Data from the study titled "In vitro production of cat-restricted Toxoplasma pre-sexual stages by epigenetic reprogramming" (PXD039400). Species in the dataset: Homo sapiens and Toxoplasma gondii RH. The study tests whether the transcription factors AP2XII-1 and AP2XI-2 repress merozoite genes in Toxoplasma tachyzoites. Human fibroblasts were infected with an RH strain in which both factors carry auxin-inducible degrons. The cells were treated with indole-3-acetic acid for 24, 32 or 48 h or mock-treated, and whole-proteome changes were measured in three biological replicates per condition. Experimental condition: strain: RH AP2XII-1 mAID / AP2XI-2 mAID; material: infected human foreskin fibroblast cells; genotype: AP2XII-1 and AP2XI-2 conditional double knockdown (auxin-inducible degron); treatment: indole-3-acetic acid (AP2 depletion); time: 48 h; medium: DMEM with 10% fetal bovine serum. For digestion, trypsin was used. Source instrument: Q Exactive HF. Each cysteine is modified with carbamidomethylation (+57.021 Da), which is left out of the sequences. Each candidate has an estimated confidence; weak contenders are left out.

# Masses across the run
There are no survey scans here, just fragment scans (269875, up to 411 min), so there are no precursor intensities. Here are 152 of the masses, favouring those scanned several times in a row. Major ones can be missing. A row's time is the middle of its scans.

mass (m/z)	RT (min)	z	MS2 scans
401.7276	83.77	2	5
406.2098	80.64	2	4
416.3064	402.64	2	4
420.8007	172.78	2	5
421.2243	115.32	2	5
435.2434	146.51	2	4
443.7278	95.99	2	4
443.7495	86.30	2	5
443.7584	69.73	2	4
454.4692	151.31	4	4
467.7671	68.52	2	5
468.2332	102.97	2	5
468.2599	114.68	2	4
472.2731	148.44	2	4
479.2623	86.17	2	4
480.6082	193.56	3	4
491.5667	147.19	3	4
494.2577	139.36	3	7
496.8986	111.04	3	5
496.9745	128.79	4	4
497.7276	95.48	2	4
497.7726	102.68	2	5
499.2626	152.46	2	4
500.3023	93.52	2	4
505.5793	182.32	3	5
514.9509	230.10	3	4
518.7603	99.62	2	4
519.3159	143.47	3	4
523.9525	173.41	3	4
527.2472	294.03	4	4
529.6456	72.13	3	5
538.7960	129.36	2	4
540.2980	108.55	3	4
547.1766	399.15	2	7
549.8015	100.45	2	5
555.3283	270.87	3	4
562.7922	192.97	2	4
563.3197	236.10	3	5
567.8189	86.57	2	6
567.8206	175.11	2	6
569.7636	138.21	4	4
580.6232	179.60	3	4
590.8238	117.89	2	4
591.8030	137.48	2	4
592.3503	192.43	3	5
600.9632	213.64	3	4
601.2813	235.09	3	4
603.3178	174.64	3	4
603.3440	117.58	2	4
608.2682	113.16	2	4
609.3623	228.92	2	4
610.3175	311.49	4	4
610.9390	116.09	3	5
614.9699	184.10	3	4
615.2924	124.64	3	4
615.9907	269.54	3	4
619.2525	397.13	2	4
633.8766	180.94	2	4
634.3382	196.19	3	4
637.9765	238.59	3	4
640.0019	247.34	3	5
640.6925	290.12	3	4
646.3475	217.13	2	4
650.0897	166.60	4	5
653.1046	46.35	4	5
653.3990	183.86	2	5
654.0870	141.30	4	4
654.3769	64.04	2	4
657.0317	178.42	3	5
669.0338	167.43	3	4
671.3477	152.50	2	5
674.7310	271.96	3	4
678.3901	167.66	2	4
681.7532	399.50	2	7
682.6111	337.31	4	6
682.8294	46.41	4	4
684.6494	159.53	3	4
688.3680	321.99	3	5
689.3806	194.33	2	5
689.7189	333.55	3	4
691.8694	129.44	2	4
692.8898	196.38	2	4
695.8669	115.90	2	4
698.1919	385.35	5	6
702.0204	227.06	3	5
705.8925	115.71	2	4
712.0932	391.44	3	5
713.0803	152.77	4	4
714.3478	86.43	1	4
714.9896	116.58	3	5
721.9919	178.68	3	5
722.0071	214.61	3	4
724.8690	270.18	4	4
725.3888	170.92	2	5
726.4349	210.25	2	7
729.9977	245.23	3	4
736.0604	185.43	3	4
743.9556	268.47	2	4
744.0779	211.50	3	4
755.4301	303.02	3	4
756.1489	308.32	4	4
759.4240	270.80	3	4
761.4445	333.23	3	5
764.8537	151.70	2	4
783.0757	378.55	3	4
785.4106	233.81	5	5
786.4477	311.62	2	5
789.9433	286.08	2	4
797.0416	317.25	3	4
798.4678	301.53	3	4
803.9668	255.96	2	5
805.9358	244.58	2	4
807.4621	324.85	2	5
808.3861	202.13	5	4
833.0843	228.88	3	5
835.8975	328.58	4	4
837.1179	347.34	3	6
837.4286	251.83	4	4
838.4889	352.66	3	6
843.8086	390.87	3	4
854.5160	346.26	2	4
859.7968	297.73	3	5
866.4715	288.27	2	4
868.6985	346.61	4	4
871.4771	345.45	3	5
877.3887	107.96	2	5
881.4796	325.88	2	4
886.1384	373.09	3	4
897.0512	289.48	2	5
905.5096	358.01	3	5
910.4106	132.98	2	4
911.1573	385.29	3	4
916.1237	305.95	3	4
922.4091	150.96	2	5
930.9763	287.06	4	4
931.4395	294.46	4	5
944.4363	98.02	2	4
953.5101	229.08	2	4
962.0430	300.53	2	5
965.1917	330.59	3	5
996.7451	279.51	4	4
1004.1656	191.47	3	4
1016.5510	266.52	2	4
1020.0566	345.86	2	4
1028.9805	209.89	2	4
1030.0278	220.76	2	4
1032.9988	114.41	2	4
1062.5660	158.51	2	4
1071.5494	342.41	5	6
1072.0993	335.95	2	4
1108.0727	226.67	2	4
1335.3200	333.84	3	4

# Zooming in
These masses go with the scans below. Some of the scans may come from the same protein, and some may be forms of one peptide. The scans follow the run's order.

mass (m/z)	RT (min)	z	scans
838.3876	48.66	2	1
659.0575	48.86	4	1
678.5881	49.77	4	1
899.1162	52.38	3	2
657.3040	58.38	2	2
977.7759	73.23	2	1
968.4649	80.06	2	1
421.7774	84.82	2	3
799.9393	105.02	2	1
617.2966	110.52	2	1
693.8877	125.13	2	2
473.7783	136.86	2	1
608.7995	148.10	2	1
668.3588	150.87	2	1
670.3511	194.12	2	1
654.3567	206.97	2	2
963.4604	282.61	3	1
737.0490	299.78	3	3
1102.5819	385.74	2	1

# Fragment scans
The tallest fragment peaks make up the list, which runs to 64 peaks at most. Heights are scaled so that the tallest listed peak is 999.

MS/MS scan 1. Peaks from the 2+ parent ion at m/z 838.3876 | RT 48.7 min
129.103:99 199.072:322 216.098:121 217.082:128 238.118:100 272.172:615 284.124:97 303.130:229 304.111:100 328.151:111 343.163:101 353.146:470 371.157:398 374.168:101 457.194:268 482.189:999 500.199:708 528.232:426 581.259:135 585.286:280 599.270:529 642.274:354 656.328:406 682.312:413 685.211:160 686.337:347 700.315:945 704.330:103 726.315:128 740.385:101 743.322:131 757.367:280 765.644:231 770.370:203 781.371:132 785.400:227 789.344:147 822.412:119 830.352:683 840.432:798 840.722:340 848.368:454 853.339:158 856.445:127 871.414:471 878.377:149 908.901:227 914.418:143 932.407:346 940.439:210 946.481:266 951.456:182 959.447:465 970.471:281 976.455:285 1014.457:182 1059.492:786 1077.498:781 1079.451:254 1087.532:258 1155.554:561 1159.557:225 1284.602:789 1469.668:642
Top candidate: [Gln->pyro-Glu]-QTASEVTKPTEEANTS
Probability correct: 99%
Could also be: none
Peak assignments:
- y8, 848.37
- y9, 976.46
- y10, 1077.50
- b3, 284.12
- b4, 371.16
- b5, 500.20
- b6, 599.27
- b7, 700.32
- b11, 1155.55
- b12, 1284.60
- b14, 1469.67
- y3-H2O, 303.13
- y3-NH3, 304.11
- y4-H2O, 374.17
- y8-H2O, 830.35
- y9-NH3, 959.45
- y10-H2O, 1059.49
- y11-NH3, 1159.56
- b4-H2O, 353.15
- b5-H2O, 482.19
- b6-H2O, 581.26
- b7-H2O, 682.31
- a4, 343.16
- int(SE-H2O), 199.07
- int(NT), 216.10
- int(SE), 217.08
- int(PTE), 328.15
- int(PTEE), 457.19
- int(PTEEA), 528.23
- int(PTEEAN), 642.27

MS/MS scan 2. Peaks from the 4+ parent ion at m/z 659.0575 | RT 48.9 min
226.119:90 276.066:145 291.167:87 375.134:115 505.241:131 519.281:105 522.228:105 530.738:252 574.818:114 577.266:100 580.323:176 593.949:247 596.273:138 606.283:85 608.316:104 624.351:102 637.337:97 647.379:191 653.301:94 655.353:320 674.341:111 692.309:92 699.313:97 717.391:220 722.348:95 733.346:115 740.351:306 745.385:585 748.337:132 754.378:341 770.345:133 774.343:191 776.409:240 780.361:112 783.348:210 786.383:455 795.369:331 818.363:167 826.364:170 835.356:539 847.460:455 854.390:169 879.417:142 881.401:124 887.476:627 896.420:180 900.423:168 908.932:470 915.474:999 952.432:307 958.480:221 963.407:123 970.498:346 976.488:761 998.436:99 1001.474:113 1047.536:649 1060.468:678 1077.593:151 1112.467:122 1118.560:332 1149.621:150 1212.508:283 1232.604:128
Top candidate: CDVEQGKPEETQNAAEAEKLDSGK
Probability correct: 99%
Could also be: none
Peak assignments:
- y3, 291.17
- y5, 519.28
- y6, 647.38
- y7, 776.41
- y8, 847.46
- y9, 976.49
- y10, 1047.54
- y11, 1118.56
- y12, 1232.60
- y17++, 908.93
- y17+++, 606.28
- y19++, 1001.47
- b2, 276.07
- b3, 375.13
- b9++, 522.23
- y9-H2O, 958.48
- y14-H2O++, 722.35
- y17-NH3++, 900.42
- b12-H2O++, 692.31

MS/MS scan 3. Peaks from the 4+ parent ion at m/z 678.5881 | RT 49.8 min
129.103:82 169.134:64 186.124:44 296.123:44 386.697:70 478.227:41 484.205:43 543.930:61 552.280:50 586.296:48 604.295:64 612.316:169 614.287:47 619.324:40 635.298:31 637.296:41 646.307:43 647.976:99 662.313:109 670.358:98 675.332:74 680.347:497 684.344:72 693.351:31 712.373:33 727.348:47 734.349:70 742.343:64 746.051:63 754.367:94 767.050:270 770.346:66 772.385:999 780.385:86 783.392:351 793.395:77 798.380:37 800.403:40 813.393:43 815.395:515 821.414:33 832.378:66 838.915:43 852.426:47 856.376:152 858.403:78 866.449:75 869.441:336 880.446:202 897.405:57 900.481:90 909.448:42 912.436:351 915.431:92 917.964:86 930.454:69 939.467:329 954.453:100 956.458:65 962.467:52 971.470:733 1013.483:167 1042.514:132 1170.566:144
Top candidate: ESPVTAGKPSQPM[Oxidation]VDEAAKPAAEDAAK
Probability correct: 90%
Could also be: none
Peak assignments:
- y6, 604.30
- y7, 675.33
- y8, 772.39
- y8++, 386.70
- y9, 900.48
- y12++, 586.30
- y14++, 693.35
- y16++, 815.40
- y16+++, 543.93
- y19++, 971.47
- y19+++, 647.98
- y23+++, 767.05
- y1-H2O, 129.10
- y8-H2O, 754.37
- y13-NH3++, 635.30
- y14-H2O++, 684.34
- y16-CH4SO++, 783.39
- y19-CH4SO++, 939.47
- y19-H2O++, 962.47
- b3-H2O, 296.12
- int(GK), 186.12
- int(PAAED), 484.21

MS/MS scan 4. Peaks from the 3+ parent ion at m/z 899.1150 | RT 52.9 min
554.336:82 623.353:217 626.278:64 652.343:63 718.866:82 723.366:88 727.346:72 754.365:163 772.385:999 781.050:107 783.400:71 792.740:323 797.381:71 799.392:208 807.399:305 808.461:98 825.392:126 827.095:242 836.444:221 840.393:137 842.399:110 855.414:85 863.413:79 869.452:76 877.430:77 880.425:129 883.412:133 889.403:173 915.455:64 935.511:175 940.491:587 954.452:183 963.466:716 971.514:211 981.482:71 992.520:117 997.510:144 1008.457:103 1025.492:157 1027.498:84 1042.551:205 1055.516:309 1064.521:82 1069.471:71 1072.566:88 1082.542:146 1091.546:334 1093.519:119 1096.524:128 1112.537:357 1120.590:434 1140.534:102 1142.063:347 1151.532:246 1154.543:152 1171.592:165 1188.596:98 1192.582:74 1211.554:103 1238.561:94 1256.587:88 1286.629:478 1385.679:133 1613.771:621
Against scan 3, this peptide measures about 16.00 Da lighter. Shared peaks include scan 3's y8. Shifted by that mass, divided by the ion's charge: scan 3's y16++ to 807.40, y19++ to 963.47.
Top candidate: ESPVTAGKPSQPMVDEAAKPAAEDAAK
Probability correct: 90%
Could also be: none
Peak assignments:
- y8, 772.39
- y10, 971.51
- y11, 1042.55
- y12, 1171.59
- y13, 1286.63
- y14, 1385.68
- y16, 1613.77
- y16++, 807.40
- y19++, 963.47
- y20++, 1027.50
- y22++, 1091.55
- y23++, 1142.06
- b11, 1082.54
- y8-H2O, 754.37
- y19-H2O++, 954.45
- b11-H2O, 1064.52

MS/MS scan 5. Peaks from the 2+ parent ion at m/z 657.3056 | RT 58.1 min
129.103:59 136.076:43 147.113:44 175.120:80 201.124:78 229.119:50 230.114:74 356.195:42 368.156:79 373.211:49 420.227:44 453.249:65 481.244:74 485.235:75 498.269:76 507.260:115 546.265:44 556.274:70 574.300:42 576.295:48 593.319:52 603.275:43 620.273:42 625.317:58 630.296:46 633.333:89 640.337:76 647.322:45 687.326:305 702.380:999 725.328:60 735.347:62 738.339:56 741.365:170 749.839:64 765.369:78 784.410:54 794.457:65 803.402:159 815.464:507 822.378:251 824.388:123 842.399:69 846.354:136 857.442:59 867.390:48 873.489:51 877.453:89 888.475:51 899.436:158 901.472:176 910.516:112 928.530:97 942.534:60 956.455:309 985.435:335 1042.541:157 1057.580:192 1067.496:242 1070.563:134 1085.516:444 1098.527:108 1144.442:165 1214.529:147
Top candidate: VEEGGTSFSCLK
Probability correct: 99%
Could also be: none
Peak assignments:
- y1, 147.11
- y3, 420.23
- y4, 507.26
- y6, 741.37
- y7, 842.40
- y8, 899.44
- y9, 956.46
- y11, 1214.53
- b2, 229.12
- y1-H2O, 129.10
- y7-H2O, 824.39
- y10-H2O, 1067.50
- a2, 201.12

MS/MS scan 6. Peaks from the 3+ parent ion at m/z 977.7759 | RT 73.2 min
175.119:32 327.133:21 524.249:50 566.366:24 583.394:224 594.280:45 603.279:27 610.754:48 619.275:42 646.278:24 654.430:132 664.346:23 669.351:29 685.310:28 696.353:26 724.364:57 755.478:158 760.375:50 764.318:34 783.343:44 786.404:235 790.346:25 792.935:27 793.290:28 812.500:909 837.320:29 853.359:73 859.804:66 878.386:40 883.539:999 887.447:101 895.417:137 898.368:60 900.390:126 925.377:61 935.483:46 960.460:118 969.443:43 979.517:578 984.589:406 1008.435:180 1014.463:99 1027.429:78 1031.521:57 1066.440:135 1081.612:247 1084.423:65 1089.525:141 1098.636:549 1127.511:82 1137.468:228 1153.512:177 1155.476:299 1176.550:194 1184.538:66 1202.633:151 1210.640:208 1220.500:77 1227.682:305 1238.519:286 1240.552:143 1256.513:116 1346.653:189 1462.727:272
Top candidate: ETGGPGFHDEGATCCGAENTAGTAPVVLR
Probability correct: 99%
Could also be: none
Peak assignments:
- y1, 175.12
- y5, 583.39
- y6, 654.43
- y7, 755.48
- y8, 812.50
- y9, 883.54
- y10, 984.59
- y11, 1098.64
- y12, 1227.68
- b7, 646.28
- b8, 783.34
- b9, 898.37
- b10, 1027.43
- b11, 1084.42
- b12, 1155.48
- b13, 1256.51
- y5-NH3, 566.37
- y11-NH3, 1081.61
- y12-NH3, 1210.64
- y14-H2O++, 669.35
- b4-H2O, 327.13
- b11-H2O, 1066.44
- b12-H2O, 1137.47
- b13-H2O, 1238.52

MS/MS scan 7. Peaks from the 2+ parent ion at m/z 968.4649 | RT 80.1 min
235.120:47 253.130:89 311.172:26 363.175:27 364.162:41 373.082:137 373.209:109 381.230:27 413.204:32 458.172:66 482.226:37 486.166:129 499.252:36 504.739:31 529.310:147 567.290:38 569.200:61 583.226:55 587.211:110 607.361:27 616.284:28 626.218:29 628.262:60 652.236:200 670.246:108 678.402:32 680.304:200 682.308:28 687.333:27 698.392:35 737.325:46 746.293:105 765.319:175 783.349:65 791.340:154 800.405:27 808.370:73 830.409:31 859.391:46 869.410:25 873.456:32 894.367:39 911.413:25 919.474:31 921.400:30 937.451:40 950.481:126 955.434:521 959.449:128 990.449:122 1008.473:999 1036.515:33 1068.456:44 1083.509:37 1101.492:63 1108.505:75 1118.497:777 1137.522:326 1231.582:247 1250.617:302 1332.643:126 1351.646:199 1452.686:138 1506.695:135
Top candidate: unknown

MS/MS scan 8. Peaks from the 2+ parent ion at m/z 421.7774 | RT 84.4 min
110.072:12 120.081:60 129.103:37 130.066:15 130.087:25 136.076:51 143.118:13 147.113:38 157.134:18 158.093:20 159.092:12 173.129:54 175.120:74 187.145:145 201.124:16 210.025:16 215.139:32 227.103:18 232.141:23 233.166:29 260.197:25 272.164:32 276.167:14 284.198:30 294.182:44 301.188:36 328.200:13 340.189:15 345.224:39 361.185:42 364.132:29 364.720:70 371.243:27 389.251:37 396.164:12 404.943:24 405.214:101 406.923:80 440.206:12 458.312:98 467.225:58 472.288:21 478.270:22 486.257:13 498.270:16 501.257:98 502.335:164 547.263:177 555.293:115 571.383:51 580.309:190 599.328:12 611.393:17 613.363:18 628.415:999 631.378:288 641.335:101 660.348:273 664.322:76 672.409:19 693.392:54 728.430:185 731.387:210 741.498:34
Top candidate: TLGLIVAR
Probability correct: 99%
Could also be: none
Peak assignments:
- y1, 175.12
- y3, 345.22
- y4, 458.31
- y6, 628.42
- y7, 741.50
- b2, 215.14
- b3, 272.16
- y1-NH3, 158.09
- y3-NH3, 328.20
- y6-NH3, 611.39
- a2, 187.15
- int(LGL), 284.20

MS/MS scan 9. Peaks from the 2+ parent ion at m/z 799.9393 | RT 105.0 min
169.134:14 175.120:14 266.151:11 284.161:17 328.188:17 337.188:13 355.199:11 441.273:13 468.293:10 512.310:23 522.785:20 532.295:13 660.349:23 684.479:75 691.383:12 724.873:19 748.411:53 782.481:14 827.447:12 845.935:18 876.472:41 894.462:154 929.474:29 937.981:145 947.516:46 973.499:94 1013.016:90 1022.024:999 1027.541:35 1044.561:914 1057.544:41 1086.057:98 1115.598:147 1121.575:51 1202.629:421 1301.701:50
Top candidate: LSPVSAPAQGFALGQR
Probability correct: 99%
Could also be: none
Peak assignments:
- y1, 175.12
- y7, 748.41
- y8, 876.47
- y9, 947.52
- y10, 1044.56
- y10++, 522.79
- y11, 1115.60
- y12, 1202.63
- y13, 1301.70
- y10-NH3, 1027.54
- int(SPV-H2O), 266.15
- int(SPV), 284.16
- int(PVSA), 355.20

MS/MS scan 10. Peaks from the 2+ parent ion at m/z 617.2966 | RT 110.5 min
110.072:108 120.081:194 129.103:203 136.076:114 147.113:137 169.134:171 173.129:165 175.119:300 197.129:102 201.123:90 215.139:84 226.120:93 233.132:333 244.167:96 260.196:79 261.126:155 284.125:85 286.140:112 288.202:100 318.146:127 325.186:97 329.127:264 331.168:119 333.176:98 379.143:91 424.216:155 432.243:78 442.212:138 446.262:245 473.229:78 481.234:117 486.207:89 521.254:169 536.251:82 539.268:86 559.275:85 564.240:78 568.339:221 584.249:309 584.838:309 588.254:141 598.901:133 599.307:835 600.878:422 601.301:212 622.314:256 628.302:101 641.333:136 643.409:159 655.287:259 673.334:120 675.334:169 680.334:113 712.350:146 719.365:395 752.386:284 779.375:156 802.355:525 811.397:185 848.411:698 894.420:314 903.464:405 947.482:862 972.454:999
Top candidate: M[Oxidation]LGLFACYNK isolated at M+1
Probability correct: 99%
Could also be: none
Peak assignments:
- y1, 147.11
- y3, 424.22
- y4, 584.25
- y5, 655.29
- y6, 802.36
- y8, 972.45
- b2, 261.13
- b3, 318.15
- y1-H2O, 129.10
- b2-CH4SO, 197.13
- a2, 233.13
- int(FAC), 379.14
- imm F, 120.08
- imm Y, 136.08

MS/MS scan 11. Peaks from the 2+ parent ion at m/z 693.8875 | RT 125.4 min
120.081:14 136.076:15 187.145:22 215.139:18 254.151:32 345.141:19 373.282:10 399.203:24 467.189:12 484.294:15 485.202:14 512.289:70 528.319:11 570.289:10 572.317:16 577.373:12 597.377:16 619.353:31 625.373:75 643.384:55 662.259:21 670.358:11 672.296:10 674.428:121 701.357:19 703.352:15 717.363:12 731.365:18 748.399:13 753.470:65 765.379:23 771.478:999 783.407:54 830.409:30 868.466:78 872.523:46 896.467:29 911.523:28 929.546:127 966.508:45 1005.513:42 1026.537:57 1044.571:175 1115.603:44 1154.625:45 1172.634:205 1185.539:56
Top candidate: LTGADGTPPGFLLK
Probability correct: 99%
Could also be: none
Peak assignments:
- y3, 373.28
- y5, 577.37
- y6, 674.43
- y7, 771.48
- y8, 872.52
- y9, 929.55
- y10, 1044.57
- y11, 1115.60
- y12, 1172.63
- b2, 215.14
- y12-H2O, 1154.63
- b3-H2O, 254.15
- a2, 187.15
- int(TGAD), 345.14
- int(PPGF), 399.20
- int(PPGFL), 512.29
- int(PGFLL), 528.32
- int(PPGFLL), 625.37
- imm F, 120.08

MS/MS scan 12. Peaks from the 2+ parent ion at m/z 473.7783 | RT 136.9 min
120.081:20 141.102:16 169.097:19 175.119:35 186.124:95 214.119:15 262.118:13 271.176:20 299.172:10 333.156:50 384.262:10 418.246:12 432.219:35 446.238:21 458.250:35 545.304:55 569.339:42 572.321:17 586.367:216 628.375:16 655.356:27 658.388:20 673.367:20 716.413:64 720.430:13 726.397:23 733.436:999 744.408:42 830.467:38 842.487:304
Top candidate: NVFNALIR
Probability correct: 65%
Could also be: none
Peak assignments:
- y1, 175.12
- y5, 586.37
- y6, 733.44
- b2, 214.12
- y2-NH3, 271.18
- y3-NH3, 384.26
- y5-NH3, 569.34
- y6-NH3, 716.41
- a2, 186.12
- int(FN), 262.12
- int(NAL), 299.17
- int(FNA), 333.16
- int(FNAL), 446.24
- imm F, 120.08

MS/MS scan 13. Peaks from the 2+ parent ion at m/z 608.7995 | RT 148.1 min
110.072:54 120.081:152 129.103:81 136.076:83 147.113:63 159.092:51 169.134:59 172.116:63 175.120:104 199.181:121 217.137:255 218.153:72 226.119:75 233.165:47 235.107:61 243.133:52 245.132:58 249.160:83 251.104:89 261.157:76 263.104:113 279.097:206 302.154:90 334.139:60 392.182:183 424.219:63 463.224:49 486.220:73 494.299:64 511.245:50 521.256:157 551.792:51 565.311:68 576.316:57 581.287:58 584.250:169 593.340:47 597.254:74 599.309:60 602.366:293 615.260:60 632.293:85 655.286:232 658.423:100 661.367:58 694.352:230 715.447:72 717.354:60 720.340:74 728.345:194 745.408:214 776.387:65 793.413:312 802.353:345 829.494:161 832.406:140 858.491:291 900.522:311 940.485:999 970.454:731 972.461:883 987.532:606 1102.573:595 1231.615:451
Top candidate: MLGLFACYNK
Probability correct: 99%
Could also be: none
Peak assignments:
- y1, 147.11
- y2, 261.16
- y3, 424.22
- y4, 584.25
- y5, 655.29
- y6, 802.35
- y8, 972.46
- b2, 245.13
- b3, 302.15
- y1-H2O, 129.10
- a2, 217.14
- imm F, 120.08
- imm Y, 136.08
Looks chimeric with: FDAFLESDANLGELKR (3+), giving y1 175.12, b2 263.10, b3 334.14, y5 602.37, y6 715.45, y7 829.49, y8 900.52

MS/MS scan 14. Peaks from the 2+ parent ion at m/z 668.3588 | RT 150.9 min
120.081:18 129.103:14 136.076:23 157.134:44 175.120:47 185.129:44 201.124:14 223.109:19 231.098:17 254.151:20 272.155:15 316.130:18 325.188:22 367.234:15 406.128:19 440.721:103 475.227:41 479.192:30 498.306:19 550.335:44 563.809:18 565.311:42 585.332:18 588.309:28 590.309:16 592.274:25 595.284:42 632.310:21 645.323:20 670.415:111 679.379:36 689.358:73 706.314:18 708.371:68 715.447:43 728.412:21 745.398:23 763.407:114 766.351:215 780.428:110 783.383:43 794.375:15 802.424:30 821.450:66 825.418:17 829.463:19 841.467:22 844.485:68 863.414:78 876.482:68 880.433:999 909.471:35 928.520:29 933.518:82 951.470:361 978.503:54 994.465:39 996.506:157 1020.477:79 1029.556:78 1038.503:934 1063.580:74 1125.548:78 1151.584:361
Top candidate: ALLSAPW[Dioxidation]YLNR
Probability correct: 90%
Could also be: none
Peak assignments:
- y1, 175.12
- y4, 565.31
- y5, 783.38
- y6, 880.43
- y6++, 440.72
- y7, 951.47
- y8, 1038.50
- y9, 1151.58
- b2, 185.13
- y5-NH3, 766.35
- y6-NH3, 863.41
- b4-H2O, 367.23
- a2, 157.13
- int(LS), 201.12
- int(PW[Dioxidation]), 316.13
- int(PW[Dioxidation]Y), 479.19
- int(PW[Dioxidation]YL), 592.27
- imm Y, 136.08

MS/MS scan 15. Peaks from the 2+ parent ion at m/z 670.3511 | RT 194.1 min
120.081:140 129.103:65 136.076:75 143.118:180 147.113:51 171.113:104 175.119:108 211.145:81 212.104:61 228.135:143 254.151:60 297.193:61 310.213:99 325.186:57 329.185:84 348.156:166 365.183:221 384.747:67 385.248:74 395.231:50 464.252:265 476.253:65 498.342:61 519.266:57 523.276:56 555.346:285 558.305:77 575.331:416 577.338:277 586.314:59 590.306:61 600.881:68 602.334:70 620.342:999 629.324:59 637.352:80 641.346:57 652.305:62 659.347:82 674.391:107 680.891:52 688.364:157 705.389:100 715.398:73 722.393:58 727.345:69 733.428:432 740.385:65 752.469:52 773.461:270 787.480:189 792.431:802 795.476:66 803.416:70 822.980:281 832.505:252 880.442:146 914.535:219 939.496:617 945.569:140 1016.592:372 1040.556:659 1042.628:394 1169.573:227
Top candidate: GLETFSQLVW[Dioxidation]K
Probability correct: 90%
Could also be: none
Peak assignments:
- y1, 147.11
- y2, 365.18
- y3, 464.25
- y4, 577.34
- y5, 705.39
- y6, 792.43
- y7, 939.50
- y8, 1040.56
- y9, 1169.57
- b2, 171.11
- y1-H2O, 129.10
- y2-NH3, 348.16
- y5-NH3, 688.36
- a2, 143.12
- int(SQL), 329.19
- int(FSQL), 476.25
- imm F, 120.08

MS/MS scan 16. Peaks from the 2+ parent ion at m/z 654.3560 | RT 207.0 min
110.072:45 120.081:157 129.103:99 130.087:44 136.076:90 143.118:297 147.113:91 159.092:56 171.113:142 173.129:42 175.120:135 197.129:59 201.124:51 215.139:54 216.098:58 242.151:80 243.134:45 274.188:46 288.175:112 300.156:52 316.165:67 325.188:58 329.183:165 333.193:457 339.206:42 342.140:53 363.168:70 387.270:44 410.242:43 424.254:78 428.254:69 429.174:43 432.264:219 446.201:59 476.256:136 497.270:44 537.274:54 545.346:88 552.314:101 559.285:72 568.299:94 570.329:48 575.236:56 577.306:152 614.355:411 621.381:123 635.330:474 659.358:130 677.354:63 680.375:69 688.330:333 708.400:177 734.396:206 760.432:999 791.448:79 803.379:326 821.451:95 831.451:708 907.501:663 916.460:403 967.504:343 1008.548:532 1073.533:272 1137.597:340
Against scan 15, this peptide measures about 31.99 Da lighter. Shared peaks include that scan's b2 and y1. Moved by the same mass: that scan's y2 to 333.19, y3 to 432.26, y4 to 545.35, y6 to 760.43, y7 to 907.50.
Top candidate: GLETFSQLVWK
Probability correct: 99%
Could also be: none
Peak assignments:
- y1, 147.11
- y2, 333.19
- y3, 432.26
- y4, 545.35
- y6, 760.43
- y7, 907.50
- y8, 1008.55
- y9, 1137.60
- b2, 171.11
- b3, 300.16
- y1-H2O, 129.10
- y1-NH3, 130.09
- y2-NH3, 316.17
- a2, 143.12
- int(SQL), 329.18
- int(FSQ), 363.17
- int(SQLV), 428.25
- imm F, 120.08
- imm W, 159.09

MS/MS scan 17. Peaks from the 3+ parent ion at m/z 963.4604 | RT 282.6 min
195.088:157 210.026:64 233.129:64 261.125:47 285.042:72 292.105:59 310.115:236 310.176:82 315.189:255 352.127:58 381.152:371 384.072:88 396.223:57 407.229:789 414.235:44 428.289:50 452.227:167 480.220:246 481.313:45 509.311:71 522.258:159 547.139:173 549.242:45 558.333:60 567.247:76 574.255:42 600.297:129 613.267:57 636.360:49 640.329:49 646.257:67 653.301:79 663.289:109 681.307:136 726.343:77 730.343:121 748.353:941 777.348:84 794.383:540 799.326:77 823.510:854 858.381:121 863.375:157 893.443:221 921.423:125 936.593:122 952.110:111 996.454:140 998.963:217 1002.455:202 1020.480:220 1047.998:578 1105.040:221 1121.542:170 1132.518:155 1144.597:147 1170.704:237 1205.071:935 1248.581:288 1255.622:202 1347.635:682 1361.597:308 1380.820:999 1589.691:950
Top candidate: GHDAVSNLVLDETEEFLRDPEDPYK
Probability correct: 99%
Could also be: none
Peak assignments:
- y2, 310.18
- y3, 407.23
- y4, 522.26
- y6, 748.35
- y7, 863.38
- y10++, 640.33
- y17++, 1048.00
- y20++, 1205.07
- y23++, 1347.64
- b2, 195.09
- b3, 310.12
- b4, 381.15
- b5, 480.22
- b6, 567.25
- b7, 681.31
- b8, 794.38
- b9, 893.44
- b11, 1121.54
- y6-H2O, 730.34
- y8-NH3, 1002.46
- b3-H2O, 292.11
- b6-H2O, 549.24
- b7-H2O, 663.29
- b8-NH3, 777.35
- a5, 452.23
- a7, 653.30
- int(PY-CO), 233.13
- int(PY), 261.13
- int(VSNL), 414.24

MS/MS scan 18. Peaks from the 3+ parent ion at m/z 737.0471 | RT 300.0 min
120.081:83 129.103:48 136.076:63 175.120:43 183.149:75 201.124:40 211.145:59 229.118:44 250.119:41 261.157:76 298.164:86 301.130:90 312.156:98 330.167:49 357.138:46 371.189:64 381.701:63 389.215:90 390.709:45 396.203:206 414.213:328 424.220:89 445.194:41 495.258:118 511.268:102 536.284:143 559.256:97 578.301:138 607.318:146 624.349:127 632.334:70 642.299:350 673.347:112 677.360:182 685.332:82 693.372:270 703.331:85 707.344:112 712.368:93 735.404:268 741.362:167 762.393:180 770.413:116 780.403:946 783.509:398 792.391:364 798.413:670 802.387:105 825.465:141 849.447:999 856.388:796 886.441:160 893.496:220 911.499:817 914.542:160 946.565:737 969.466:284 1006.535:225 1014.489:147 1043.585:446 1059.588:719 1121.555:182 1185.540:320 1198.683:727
Top candidate: HYLPLSSILDTLDVM[Oxidation]AYNK
Probability correct: 99%
Could also be: none
Peak assignments:
- y2, 261.16
- y3, 424.22
- y4, 495.26
- y5, 642.30
- y6, 741.36
- y6++, 371.19
- y7, 856.39
- y8, 969.47
- y10, 1185.54
- b2, 301.13
- b3, 414.21
- b4, 511.27
- b5, 624.35
- b7, 798.41
- b8, 911.50
- y1-H2O, 129.10
- y6-CH4SO, 677.36
- y7-CH4SO, 792.39
- y10-CH4SO, 1121.56
- b3-H2O, 396.20
- b6-H2O, 693.37
- b7-H2O, 780.40
- b7-H2O++, 390.71
- b8-H2O, 893.50
- int(LP-CO), 183.15
- int(LS), 201.12
- int(LP), 211.15
- int(LD), 229.12
- int(LDT-H2O), 312.16
- int(LDT), 330.17
- int(DTLD), 445.19
- imm Y, 136.08

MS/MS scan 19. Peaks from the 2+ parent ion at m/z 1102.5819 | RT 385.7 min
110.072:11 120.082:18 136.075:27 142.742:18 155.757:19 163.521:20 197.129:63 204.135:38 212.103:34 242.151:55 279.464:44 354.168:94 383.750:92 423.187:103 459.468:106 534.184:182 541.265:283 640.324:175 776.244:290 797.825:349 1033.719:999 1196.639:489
Top candidate: QLESFYIQTLLDIVSSYGK
Probability correct: 60%
Could also be: none
Peak assignments:
- y2, 204.14
- y5, 541.27
- y6, 640.32
- b2, 242.15
- b3-NH3, 354.17
- imm F, 120.08
- imm Y, 136.08

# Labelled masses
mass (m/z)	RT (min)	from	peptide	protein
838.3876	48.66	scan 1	[Gln->pyro-Glu]-QTASEVTKPTEEANTS	Uncharacterized protein (B9Q7U0)
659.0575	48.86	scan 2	CDVEQGKPEETQNAAEAEKLDSGK	Uncharacterized protein (B9Q7U0)
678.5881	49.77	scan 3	ESPVTAGKPSQPM[Oxidation]VDEAAKPAAEDAAK	Uncharacterized protein (B9Q7U0)
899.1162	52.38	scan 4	ESPVTAGKPSQPMVDEAAKPAAEDAAK	Uncharacterized protein (B9Q7U0)
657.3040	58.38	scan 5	VEEGGTSFSCLK	Proline rich protein, putative (B9QG52)
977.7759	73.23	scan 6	ETGGPGFHDEGATCCGAENTAGTAPVVLR	Proline rich protein, putative (B9QG52)
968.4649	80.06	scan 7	not assigned	-
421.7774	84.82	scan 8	TLGLIVAR	U6 snRNA-associated Sm family protein (B9PSC9)
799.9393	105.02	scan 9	LSPVSAPAQGFALGQR	Proline rich protein, putative (B9QG52)
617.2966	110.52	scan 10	M[Oxidation]LGLFACYNK isolated at M+1	Uncharacterized protein (B9Q7U0)
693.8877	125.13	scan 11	LTGADGTPPGFLLK	SLC25A11
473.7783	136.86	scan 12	NVFNALIR (uncertain)	SLC25A11, if the peptide is right
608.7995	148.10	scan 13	MLGLFACYNK	Uncharacterized protein (B9Q7U0)
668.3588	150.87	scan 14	ALLSAPW[Dioxidation]YLNR	HEXA
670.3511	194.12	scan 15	GLETFSQLVW[Dioxidation]K	HEXA
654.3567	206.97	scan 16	GLETFSQLVWK	HEXA
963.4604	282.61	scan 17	GHDAVSNLVLDETEEFLRDPEDPYK	U6 snRNA-associated Sm family protein (B9PSC9)
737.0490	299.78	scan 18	HYLPLSSILDTLDVM[Oxidation]AYNK	HEXA
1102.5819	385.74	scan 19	QLESFYIQTLLDIVSSYGK (uncertain)	HEXA, if the peptide is right

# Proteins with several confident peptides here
- Scans 1, 2, 3, 4, 10 and 13: 4 peptides of Uncharacterized protein (BN1205_066610, B9Q7U0, Toxoplasma gondii). These scans cover residues 323-332, 387-437 and 470-485 of its 485 residues.
- Scans 5, 6 and 9: 3 peptides of Proline rich protein, putative (BN1205_048160, B9QG52, Toxoplasma gondii). These scans cover residues 313-328, 598-626 and 897-908 of its 1051 residues.
- Scans 8 and 17: 2 peptides of U6 snRNA-associated Sm family protein (BN1205_033770, B9PSC9, Toxoplasma gondii). These scans cover residues 36-60 and 67-74 of its 99 residues.
- Scans 14, 15, 16 and 18: 3 peptides of Beta-hexosaminidase subunit alpha (HEXA, P06865, Homo sapiens). These scans cover residues 138-148, 179-197 and 414-424 of its 529 residues. Scan 19 may belong here too.